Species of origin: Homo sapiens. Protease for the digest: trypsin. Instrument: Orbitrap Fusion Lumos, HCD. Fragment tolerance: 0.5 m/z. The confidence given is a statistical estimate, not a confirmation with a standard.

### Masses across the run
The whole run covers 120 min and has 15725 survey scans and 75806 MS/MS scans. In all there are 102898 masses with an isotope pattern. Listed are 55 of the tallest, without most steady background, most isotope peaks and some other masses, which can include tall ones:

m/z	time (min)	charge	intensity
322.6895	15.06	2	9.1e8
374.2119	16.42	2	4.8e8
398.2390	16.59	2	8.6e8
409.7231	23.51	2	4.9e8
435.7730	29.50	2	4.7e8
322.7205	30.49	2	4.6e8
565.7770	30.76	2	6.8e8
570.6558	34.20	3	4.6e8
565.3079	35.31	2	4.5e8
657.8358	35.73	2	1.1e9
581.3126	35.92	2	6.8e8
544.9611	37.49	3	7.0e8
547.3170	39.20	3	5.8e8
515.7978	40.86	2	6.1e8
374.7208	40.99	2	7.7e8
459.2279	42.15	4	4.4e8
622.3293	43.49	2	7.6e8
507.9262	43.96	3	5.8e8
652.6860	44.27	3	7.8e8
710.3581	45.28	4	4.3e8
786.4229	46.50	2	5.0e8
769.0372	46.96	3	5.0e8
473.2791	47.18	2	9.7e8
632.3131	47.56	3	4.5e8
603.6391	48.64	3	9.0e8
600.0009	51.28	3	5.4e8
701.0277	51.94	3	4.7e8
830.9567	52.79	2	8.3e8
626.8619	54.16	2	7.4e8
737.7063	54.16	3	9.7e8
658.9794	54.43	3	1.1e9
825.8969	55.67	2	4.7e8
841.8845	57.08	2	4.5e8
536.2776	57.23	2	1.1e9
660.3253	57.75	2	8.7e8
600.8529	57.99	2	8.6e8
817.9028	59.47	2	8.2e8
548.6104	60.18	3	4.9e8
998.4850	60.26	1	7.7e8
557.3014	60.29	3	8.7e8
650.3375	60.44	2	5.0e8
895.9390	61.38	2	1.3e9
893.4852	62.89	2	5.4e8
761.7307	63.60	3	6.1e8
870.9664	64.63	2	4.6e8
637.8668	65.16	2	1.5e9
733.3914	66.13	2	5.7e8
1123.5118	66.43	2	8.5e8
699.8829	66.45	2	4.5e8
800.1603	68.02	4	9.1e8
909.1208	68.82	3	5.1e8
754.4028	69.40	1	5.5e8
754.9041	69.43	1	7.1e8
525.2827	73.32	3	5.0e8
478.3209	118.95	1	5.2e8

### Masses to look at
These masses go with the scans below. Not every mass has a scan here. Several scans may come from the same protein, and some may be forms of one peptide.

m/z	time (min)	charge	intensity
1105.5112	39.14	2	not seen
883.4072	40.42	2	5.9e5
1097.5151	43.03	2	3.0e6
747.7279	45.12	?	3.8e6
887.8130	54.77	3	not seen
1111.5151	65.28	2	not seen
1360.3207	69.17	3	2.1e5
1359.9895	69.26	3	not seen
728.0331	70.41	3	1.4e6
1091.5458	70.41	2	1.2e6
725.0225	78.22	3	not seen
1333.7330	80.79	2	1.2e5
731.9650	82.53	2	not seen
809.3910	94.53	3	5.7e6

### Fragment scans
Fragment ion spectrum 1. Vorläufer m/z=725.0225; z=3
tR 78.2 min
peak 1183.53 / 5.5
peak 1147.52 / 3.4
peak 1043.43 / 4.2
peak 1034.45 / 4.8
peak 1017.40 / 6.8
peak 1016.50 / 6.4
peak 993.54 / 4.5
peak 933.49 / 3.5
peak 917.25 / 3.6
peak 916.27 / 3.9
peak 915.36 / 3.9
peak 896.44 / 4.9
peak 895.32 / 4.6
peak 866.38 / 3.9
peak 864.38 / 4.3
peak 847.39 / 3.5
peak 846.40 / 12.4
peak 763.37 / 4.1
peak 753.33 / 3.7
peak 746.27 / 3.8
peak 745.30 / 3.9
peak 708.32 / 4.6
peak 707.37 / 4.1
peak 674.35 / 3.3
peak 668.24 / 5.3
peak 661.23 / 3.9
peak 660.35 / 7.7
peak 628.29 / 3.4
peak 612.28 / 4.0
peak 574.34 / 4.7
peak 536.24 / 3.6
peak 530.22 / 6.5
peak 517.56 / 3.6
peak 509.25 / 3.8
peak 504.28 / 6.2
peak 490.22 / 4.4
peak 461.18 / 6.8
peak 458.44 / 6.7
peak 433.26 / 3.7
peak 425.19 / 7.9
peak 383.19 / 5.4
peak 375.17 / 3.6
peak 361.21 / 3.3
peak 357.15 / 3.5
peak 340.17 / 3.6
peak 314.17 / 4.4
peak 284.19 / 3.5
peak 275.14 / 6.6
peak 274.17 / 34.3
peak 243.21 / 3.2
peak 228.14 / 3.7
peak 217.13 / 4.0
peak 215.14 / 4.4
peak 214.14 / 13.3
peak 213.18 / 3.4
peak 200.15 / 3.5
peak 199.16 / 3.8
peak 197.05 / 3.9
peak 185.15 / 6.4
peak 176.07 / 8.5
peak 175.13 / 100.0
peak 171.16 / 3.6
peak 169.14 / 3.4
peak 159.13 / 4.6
Annotated peaks:
ion	m/z
y1 +R	175.13
y2 +V	274.17
y3 +C(+47.98)	425.19
y5 +NE	668.24
y7 +NI	895.32
b2 +VN	214.14
b3 +F	361.21
b4 +E	490.22
b8	864.38
y4-H2O	536.24
b2-NH3	197.05
b6-H2O	674.35
b7-H2O	745.30
b8-H2O	846.40
b10-H2O	1034.45
b11-H2O	1147.52
Best hit: VNFETTATSTILNINEC(+47.98)VR [0.90]

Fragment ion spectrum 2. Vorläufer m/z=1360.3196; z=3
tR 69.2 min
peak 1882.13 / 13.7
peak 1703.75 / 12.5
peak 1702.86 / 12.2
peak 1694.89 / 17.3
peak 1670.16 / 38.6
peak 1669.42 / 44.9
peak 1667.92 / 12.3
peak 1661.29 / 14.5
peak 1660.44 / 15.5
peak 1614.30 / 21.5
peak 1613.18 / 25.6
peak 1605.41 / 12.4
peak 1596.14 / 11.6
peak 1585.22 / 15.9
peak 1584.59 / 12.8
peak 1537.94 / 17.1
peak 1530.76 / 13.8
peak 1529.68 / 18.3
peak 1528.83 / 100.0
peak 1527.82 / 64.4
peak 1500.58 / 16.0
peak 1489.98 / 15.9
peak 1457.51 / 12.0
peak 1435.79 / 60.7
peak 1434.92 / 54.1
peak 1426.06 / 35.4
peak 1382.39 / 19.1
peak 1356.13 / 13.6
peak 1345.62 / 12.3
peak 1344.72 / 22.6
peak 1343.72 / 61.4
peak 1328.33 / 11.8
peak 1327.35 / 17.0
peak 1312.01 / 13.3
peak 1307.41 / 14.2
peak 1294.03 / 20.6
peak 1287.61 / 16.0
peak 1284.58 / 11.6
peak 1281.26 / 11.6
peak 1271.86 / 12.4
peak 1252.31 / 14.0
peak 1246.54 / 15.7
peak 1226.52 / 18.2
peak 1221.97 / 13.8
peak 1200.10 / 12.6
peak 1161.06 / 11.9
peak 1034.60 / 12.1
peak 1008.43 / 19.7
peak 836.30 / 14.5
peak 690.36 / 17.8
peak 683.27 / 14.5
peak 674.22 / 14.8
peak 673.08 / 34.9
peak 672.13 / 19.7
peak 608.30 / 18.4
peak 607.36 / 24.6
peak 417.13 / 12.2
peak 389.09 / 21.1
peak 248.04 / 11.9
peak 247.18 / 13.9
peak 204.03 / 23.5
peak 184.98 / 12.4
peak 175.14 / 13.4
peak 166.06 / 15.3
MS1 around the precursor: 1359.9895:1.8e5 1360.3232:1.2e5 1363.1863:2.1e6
Annotated peaks:
ion	m/z
y5	607.36
y9	1034.60
y11 +PD	1246.54
y12 +P	1343.72
y14 +PS	1527.82
y27^2+	1434.92
y30^2+ +IGE	1584.59
b2 +VM(+15.99)	247.18
b6	690.36
b7-NH3	836.30
b32-H2O^2+	1670.16
y31^2+ or b31-H2O^2+	1613.18
y12 13C	1344.72
Best hit: VM(+15.99)AENEYGIGEPTETTEPVKASEAPSPPDSLNIMDITK at M+2 [0.85]

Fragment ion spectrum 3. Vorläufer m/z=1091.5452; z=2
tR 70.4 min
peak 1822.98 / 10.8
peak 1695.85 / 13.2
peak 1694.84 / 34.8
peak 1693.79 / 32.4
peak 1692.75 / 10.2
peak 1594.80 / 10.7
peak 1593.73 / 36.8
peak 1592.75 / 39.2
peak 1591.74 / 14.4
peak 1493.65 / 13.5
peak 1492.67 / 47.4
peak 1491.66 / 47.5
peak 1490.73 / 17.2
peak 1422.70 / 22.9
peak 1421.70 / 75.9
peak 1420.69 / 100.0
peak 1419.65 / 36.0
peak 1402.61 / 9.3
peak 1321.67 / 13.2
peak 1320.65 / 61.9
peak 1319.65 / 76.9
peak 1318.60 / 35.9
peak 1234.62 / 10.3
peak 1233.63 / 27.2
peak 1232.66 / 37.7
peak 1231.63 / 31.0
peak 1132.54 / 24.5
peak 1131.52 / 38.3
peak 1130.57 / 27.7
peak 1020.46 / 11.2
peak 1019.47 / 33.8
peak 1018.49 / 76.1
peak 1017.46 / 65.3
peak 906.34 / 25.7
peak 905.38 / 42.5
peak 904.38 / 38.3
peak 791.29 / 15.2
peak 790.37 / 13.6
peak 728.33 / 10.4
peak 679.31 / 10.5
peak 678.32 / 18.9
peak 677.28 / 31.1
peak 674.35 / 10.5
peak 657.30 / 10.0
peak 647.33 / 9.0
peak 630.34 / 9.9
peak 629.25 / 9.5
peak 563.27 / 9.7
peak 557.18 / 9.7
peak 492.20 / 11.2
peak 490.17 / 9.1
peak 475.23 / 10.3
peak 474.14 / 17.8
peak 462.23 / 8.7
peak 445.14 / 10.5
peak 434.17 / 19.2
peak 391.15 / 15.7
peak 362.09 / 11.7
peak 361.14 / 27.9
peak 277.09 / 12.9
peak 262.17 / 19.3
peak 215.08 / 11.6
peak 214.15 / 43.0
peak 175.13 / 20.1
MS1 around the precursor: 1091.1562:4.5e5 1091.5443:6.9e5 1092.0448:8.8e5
Relative to scan 1, the neutral mass is about 9.03 Da heavier. Recurring here: scan 1's b2, b3, b4 and y1. Shifted by that mass: that scan's y3 to 434.17, y5 to 677.28, y7 to 904.38.
Annotated peaks:
ion	m/z
y1 +R	175.13
y3 +C(+57.02)V	434.17
y5 +NE	677.28
y6 +I	790.37
y7 +N	904.38
y8 +L	1017.46
y9 +I	1130.57
y10 +T	1231.63
y11 +S	1318.60
y12 +T	1419.65
y13 +A	1490.73
y14 +T	1591.74
y15 +T	1692.75
b2 +VN	214.15
b3 +F	361.14
b4 +E	490.17
y12-NH3	1402.61
b6-H2O	674.35
a4	462.23
y4 or a5	563.27
Best hit: VNFETTATSTILNINEC(+57.02)VR [0.99]

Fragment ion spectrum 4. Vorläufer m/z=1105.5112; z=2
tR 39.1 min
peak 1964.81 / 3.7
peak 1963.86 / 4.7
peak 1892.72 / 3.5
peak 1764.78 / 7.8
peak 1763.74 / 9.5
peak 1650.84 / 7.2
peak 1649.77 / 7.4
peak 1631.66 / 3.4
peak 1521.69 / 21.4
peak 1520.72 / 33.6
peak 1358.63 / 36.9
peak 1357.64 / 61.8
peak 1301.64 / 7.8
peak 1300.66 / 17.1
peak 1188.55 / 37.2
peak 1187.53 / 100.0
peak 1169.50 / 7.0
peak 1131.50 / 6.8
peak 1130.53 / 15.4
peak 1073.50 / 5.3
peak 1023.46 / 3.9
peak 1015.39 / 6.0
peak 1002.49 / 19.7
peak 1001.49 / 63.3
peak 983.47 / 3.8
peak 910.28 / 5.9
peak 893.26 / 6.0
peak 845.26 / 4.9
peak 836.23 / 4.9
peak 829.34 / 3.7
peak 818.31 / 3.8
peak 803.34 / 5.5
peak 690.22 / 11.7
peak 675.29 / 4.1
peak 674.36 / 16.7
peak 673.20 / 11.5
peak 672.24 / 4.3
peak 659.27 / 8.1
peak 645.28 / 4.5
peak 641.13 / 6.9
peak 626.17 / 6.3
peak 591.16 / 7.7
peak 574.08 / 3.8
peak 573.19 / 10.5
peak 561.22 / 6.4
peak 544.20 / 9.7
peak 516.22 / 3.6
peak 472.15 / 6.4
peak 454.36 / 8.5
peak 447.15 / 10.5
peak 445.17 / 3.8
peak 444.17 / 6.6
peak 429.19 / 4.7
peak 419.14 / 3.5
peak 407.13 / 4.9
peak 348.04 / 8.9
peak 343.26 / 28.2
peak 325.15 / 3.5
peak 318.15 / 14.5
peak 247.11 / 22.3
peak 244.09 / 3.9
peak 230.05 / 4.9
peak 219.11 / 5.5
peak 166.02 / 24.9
Annotated peaks:
ion	m/z
y3 +PVK	343.26
y4 +E	472.15
y5 +T	573.19
y6 +T	674.36
y7 +E	803.34
y9 +PT	1001.49
y10 +E	1130.53
y11 +G	1187.53
y12 +I	1300.66
y13 +G	1357.64
y14 +Y	1520.72
y15 +E	1649.77
y16 +N	1763.74
y17 +E	1892.72
y18 +A	1963.86
b2 +VM(+15.99)	247.11
b3 +A	318.15
b4 +E	447.15
b5 +N	561.22
b6 +E	690.22
b8 +YG	910.28
b9 +I	1023.46
b18	1964.81
y3-H2O	325.15
y4-H2O	454.36
y9-H2O	983.47
y11-H2O	1169.50
y15-H2O	1631.66
b2-NH3	230.05
b4-H2O	429.19
b5-NH3	544.20
b6-H2O	672.24
b6-NH3	673.20
b7-NH3	836.23
b8-NH3	893.26
a2	219.11
a4	419.14
y5 13C	574.08
y6 13C	675.29
y9 13C	1002.49
y10 13C	1131.50
y11 13C	1188.55
y12 13C	1301.64
y13 13C	1358.63
y14 13C	1521.69
y15 13C	1650.84
y16 13C	1764.78
Best hit: VM(+15.99)AENEYGIGEPTETTEPVK [0.99]

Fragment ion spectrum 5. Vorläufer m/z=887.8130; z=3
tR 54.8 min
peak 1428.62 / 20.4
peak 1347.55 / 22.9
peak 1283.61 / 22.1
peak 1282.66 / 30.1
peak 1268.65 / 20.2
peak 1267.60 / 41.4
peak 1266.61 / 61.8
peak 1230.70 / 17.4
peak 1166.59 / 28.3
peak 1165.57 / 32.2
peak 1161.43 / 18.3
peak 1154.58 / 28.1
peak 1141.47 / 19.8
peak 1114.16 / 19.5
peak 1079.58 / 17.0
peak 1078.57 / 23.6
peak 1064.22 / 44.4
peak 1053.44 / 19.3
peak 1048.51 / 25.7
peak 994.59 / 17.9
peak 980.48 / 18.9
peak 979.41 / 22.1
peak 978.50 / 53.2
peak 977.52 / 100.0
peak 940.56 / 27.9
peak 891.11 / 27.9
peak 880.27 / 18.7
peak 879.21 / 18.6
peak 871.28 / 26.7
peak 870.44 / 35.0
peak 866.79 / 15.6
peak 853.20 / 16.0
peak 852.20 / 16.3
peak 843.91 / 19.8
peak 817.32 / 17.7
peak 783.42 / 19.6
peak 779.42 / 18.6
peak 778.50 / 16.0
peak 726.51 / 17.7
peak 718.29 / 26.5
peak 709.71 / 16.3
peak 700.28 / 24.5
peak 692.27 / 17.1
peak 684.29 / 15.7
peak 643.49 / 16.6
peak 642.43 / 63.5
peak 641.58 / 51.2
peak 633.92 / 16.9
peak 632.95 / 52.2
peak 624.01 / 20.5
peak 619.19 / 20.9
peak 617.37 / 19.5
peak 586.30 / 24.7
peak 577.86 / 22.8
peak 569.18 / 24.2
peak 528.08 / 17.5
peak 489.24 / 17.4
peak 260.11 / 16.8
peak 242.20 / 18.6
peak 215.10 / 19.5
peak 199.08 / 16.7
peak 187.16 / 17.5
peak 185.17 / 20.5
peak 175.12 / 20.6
Annotated peaks:
ion	m/z
y2 +IK	260.11
y6	692.27
y7 +S	779.42
y9 +PT	977.52
y9^2+	489.24
y10 +T	1078.57
y11 +S	1165.57
y12 +T	1266.61
y20^3+	726.51
b9	940.56
b10 +I	1053.44
b11 +T	1154.58
b11^2+	577.86
b12 +Q	1282.66
b12^2+	641.58
y2-H2O	242.20
b12-H2O^2+	632.95
b15-H2O^2+	783.42
y9 13C	978.50
y10 13C	1079.58
y11 13C	1166.59
y12 13C	1267.60
b12 13C	1283.61
Best hit: AGKDIRPSDITQITSTPTSSMLTIK [0.99]

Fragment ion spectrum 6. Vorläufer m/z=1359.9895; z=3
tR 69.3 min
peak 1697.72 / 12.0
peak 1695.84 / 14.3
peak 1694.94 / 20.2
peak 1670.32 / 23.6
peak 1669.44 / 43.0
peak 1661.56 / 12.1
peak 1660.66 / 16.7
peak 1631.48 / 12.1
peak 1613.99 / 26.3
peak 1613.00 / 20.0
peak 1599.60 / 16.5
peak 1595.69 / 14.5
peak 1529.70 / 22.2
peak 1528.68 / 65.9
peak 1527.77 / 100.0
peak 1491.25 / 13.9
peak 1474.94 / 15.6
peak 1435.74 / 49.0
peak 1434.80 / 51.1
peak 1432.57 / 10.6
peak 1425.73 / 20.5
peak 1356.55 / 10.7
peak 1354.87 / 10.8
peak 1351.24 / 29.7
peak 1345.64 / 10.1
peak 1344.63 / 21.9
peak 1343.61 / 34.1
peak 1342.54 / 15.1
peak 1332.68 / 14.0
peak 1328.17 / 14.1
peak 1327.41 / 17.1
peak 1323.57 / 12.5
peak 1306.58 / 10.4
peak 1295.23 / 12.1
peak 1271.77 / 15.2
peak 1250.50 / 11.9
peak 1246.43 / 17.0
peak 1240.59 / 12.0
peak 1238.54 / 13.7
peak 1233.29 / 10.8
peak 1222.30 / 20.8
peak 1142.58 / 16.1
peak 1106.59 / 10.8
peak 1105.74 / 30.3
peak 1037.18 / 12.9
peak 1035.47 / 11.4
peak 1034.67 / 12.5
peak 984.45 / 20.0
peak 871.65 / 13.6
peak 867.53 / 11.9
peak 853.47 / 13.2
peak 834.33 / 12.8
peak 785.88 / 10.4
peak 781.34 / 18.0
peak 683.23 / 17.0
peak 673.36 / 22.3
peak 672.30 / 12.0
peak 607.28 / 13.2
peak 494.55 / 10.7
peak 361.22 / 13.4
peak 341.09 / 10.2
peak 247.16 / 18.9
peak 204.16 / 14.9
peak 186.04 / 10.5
Annotated peaks:
ion	m/z
y3 +ITK	361.22
y5 +MD	607.28
y7 +NI	834.33
y9 +SL	1034.67
y11 +PD	1246.43
y12 +P	1343.61
y14 +PS	1527.77
y21^2+	1105.74
y27^2+	1434.80
y31^2+	1613.00
b2 +VM(+15.99)	247.16
b7	853.47
b12	1306.58
y27-H2O^2+	1425.73
y12 13C	1344.63
y14 13C	1528.68
Best hit: VM(+15.99)AENEYGIGEPTETTEPVKASEAPSPPDSLNIMDITK at M+1 [0.85]

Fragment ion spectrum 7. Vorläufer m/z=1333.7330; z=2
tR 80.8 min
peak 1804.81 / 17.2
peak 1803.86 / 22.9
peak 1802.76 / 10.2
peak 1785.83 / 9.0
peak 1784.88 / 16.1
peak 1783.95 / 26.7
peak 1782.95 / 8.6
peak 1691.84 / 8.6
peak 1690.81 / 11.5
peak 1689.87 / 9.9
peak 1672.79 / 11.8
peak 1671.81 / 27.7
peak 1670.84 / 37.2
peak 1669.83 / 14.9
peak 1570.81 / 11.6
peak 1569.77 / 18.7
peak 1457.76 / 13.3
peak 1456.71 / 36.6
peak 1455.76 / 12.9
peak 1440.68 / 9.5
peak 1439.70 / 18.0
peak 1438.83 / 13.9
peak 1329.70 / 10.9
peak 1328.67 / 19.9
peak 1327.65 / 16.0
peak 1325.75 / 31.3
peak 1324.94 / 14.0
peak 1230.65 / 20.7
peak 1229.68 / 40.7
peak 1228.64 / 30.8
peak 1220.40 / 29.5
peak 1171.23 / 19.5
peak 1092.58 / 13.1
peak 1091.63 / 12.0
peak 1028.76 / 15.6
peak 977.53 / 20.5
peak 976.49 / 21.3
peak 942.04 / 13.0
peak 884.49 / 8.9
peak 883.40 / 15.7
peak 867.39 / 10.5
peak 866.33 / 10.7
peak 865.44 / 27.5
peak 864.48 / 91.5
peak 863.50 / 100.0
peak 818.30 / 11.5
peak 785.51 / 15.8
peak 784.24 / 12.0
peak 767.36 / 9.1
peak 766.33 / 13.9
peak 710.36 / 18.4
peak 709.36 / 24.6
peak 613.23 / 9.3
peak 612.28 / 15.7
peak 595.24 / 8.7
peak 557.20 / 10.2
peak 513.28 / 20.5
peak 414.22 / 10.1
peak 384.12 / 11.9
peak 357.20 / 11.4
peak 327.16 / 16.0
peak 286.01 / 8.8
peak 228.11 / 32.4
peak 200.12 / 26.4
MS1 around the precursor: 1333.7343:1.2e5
Annotated peaks:
ion	m/z
y3 +PIK	357.20
y4 +G	414.22
y7 +PPT	709.36
y9 +PG	863.50
y10 +I	976.49
y11 +D	1091.63
y12 +H	1228.64
y13 +V	1327.65
y14 +Q	1455.76
y16 +TI	1669.83
y17 +I	1782.95
b2 +NI	228.11
b3 +V	327.16
b4 +G	384.12
b5 +E	513.28
b8 +VGD	784.24
b9 +V	883.40
b16	1689.87
b6-NH3	595.24
a2	200.12
b6 or y6	612.28
b8-H2O or y8	766.33
b9 13C	884.49
b16 13C	1690.81
Best hit: NIVGEVGDVITIQVHDIPGPPTGPIK at M+1 [0.30] / NIVGEVGDVITIQ(+0.98)VHDIPGPPTGPIK [0.10]
The 1 Da shift has two readings: isotope or deamidation.

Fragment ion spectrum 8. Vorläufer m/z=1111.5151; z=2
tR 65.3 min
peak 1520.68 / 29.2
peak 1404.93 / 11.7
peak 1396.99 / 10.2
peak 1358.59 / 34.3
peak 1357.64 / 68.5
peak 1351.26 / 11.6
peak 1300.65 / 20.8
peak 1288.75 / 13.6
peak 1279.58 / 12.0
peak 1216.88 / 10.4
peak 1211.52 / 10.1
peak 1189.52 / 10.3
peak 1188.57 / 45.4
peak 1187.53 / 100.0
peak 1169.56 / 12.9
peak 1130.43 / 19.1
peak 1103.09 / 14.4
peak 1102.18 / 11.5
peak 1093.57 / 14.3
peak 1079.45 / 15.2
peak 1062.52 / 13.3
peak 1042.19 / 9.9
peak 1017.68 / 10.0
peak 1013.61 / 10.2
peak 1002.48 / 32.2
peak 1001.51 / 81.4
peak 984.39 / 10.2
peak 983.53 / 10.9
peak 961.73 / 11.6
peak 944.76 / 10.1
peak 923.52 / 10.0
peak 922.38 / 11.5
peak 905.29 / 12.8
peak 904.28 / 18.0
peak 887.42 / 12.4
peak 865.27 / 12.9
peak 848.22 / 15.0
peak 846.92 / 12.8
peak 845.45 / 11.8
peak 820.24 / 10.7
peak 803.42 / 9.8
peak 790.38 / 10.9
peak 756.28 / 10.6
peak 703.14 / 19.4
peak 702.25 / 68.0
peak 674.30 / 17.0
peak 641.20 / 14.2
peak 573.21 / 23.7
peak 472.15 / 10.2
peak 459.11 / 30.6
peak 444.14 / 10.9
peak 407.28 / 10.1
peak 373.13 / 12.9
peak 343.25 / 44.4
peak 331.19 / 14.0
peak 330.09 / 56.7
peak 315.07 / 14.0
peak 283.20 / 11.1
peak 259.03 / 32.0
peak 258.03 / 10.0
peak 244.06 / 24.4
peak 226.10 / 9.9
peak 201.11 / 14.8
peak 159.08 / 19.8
Compared with scan 4, the neutral mass is about 12.01 Da heavier. Recurring here: scan 4's y6, y7, y9, y10, y11, y12, y13 and y14. Shifted by that mass: scan 4's b2 to 259.03, b3 to 330.09, b4 to 459.11, b6 to 702.25, b8 to 922.38.
Annotated peaks:
ion	m/z
y3 +PVK	343.25
y4 +E	472.15
y6 +TT	674.30
y7 +E	803.42
y9 +PT	1001.51
y10 +E	1130.43
y11 +G	1187.53
y12 +I	1300.65
y13 +G	1357.64
y14 +Y	1520.68
b2 +(+27.99)-VM	259.03
b3 +A	330.09
b4 +E	459.11
b6 +NE	702.25
b7 +Y	865.27
b8 +G	922.38
y8-NH3	887.42
y9-H2O	983.53
y11-H2O	1169.56
b7-NH3	848.22
b8-H2O	904.28
b5 or y5	573.21
b6 13C	703.14
y9 13C	1002.48
y11 13C	1188.57
y13 13C	1358.59
Best hit: (+27.99)-VMAENEYGIGEPTETTEPVK [0.85]

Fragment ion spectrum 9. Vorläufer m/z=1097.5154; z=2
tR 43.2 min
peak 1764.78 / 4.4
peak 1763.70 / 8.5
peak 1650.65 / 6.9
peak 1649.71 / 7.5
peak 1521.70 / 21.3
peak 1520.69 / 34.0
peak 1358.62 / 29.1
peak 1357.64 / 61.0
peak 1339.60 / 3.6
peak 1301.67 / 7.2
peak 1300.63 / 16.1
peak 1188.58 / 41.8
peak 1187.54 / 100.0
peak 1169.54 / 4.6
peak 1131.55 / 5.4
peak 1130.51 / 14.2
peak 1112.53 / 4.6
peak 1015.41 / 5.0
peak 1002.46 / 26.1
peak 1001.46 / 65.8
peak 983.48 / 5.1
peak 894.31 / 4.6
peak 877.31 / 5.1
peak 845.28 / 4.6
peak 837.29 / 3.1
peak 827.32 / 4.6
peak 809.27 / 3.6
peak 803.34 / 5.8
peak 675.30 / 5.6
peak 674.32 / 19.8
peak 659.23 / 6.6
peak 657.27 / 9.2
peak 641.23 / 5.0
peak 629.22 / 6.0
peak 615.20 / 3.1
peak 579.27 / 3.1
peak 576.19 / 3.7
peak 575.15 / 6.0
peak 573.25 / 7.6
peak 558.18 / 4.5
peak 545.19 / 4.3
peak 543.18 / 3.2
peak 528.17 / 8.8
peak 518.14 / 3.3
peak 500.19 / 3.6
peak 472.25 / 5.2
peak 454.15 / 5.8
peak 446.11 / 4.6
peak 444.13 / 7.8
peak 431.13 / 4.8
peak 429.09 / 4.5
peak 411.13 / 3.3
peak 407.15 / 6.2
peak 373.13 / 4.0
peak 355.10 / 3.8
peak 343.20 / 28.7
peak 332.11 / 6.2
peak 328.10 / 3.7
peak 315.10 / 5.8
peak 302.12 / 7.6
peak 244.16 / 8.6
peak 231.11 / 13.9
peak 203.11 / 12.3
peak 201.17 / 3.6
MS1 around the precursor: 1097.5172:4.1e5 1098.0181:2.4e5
Relative to scan 4, the neutral mass is about 15.99 Da lighter. Shared peaks include scan 4's y9, y10, y11, y12, y13, y14, y15 and y16. Shifted by that mass: that scan's b2 to 231.11, b3 to 302.12, b4 to 431.13, b5 to 545.19, b8 to 894.31.
Annotated peaks:
ion	m/z
y3 +PVK	343.20
y4 +E	472.25
y5 +T	573.25
y7 +ET	803.34
y9 +PT	1001.46
y10 +E	1130.51
y11 +G	1187.54
y12 +I	1300.63
y13 +G	1357.64
y14 +Y	1520.69
y15 +E	1649.71
y16 +N	1763.70
b2 +VM	231.11
b3 +A	302.12
b4 +E	431.13
b5 +N	545.19
b7 +EY	837.29
b8 +G	894.31
y4-H2O	454.15
y9-H2O	983.48
y10-H2O	1112.53
y11-H2O	1169.54
y13-H2O	1339.60
b5-NH3	528.17
b8-NH3	877.31
a2	203.11
a7	809.27
b6-NH3 or y6-NH3	657.27
y6 or b6	674.32
y9 13C	1002.46
y10 13C	1131.55
y11 13C	1188.58
y12 13C	1301.67
y13 13C	1358.62
y14 13C	1521.70
y15 13C	1650.65
y16 13C	1764.78
Best hit: VMAENEYGIGEPTETTEPVK [0.99]

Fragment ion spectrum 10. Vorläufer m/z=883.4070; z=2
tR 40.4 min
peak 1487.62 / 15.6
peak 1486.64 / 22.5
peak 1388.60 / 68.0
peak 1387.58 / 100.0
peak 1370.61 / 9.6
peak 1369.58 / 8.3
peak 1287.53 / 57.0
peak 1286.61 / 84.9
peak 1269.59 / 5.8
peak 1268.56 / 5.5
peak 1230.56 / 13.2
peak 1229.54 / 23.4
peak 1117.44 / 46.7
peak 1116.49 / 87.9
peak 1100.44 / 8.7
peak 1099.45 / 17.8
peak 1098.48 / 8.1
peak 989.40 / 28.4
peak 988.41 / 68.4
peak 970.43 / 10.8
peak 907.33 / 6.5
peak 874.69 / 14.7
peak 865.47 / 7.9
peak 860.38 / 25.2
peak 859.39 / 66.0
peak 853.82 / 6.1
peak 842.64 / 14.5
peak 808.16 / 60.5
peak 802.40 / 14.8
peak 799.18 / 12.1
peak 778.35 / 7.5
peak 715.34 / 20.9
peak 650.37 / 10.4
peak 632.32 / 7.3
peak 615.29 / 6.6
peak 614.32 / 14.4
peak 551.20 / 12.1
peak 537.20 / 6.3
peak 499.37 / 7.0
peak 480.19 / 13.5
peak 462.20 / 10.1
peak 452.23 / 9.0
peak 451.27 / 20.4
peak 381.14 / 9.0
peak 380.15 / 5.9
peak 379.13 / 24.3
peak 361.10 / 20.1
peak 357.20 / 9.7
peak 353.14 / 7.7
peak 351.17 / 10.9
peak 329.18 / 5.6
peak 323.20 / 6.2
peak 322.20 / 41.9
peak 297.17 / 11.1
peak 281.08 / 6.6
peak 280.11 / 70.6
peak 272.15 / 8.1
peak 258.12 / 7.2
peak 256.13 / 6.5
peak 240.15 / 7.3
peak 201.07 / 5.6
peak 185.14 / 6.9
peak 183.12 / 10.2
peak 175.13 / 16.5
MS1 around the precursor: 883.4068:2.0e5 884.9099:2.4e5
Annotated peaks:
ion	m/z
y1 +R	175.13
y2 +F	322.20
y3 +E	451.27
y4 +Y	614.32
y5 +T	715.34
y6 +S	802.40
y7 +G	859.39
y8 +E	988.41
y9 +Q	1116.49
y10 +L	1229.54
y11 +G	1286.61
y12 +T	1387.58
y13 +V	1486.64
y14^2+ +K	808.16
b2 +C(+47.98)K	280.11
b3 +V	379.13
b4 +T	480.19
b5 +G	537.20
b6 +L	650.37
b7 +Q	778.35
b8 +E	907.33
y8-H2O	970.43
y9-H2O	1098.48
y9-NH3	1099.45
y11-H2O	1268.56
y11-NH3	1269.59
y12-H2O	1369.58
y12-NH3	1370.61
b3-H2O	361.10
b4-H2O	462.20
b6-H2O	632.32
a3	351.17
precursor-H2O^2+	874.69
b3 13C	380.15
y7 13C	860.38
y8 13C	989.40
y9-NH3 13C	1100.44
y9 13C	1117.44
y10 13C	1230.56
y11 13C	1287.53
y12 13C	1388.60
y13 13C	1487.62
Best hit: C(+47.98)KVTGLQEGSTYEFR [0.70]

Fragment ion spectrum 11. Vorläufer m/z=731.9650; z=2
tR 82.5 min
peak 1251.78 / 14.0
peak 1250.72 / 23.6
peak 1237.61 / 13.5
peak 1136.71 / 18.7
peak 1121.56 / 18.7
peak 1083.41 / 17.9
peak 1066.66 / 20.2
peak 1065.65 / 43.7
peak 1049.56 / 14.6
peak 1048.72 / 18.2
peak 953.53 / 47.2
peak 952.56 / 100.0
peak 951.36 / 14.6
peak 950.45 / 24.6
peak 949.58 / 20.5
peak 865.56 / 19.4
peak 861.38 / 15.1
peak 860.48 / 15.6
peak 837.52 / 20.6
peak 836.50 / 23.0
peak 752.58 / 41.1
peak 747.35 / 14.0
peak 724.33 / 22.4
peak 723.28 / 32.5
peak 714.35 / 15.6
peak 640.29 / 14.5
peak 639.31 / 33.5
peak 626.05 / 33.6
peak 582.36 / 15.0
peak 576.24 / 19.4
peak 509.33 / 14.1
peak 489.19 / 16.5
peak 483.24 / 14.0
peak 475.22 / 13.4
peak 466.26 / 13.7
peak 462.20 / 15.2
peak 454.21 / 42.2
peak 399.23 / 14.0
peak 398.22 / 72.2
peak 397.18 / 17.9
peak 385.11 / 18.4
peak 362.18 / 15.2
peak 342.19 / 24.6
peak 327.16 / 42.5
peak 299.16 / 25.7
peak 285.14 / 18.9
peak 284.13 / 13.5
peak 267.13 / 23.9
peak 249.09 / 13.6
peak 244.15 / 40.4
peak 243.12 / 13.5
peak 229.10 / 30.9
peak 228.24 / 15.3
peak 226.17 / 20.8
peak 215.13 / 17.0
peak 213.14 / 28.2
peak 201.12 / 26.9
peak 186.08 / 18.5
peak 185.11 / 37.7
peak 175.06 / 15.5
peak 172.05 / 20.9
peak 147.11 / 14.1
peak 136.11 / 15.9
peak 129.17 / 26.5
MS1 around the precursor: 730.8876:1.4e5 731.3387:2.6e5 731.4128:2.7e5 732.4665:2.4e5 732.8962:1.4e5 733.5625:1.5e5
Annotated peaks:
ion	m/z
y1 +K	147.11
y2 +P	244.15
y4 +PL	454.21
y5 +K	582.36
y6 +G	639.31
y7 +L	752.58
y8 +I	865.56
y9 +S	952.56
y10 +I	1065.65
y11 +A	1136.71
y12 +N	1250.72
y12^2+	626.05
b2 +VL	213.14
b3 +N	327.16
b4 +A	398.22
y2-H2O	226.17
a2	185.11
a3	299.16
a5	483.24
precursor-H2O^2+	723.28
b4 13C	399.23
y6 13C	640.29
y9 13C	953.53
y10 13C	1066.66
y12 13C	1251.78
Best hit: VLNAISILGKPLPK [0.90]

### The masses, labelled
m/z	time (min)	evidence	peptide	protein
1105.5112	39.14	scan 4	VM(+15.99)AENEYGIGEPTETTEPVK	TTN
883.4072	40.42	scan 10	C(+47.98)KVTGLQEGSTYEFR (uncertain)	TTN, if the peptide is right
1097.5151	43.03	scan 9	VMAENEYGIGEPTETTEPVK	TTN
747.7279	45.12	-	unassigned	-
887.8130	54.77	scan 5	AGKDIRPSDITQITSTPTSSMLTIK	TTN
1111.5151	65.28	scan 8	(+27.99)-VMAENEYGIGEPTETTEPVK	TTN
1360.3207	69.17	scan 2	VM(+15.99)AENEYGIGEPTETTEPVKASEAPSPPDSLNIMDITK at M+2	TTN
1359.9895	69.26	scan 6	VM(+15.99)AENEYGIGEPTETTEPVKASEAPSPPDSLNIMDITK at M+1	TTN
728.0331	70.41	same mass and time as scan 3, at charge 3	VNFETTATSTILNINEC(+57.02)VR	TTN
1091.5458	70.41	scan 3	VNFETTATSTILNINEC(+57.02)VR	TTN
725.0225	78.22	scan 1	VNFETTATSTILNINEC(+47.98)VR	TTN
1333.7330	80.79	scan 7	NIVGEVGDVITIQVHDIPGPPTGPIK at M+1 (only a guess)	TTN, if the peptide is right
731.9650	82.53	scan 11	VLNAISILGKPLPK	TTN
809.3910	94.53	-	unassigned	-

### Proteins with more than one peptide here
- Scans 1, 2, 3, 4, 5, 6, 8, 9 and 11: 5 peptides of Titin (TTN, Q8WZ42). These scans cover residues 21324-21337, 21343-21367, 21868-21905 and 22039-22057 of its 34350 residues. Scans 7 and 10 may belong here too.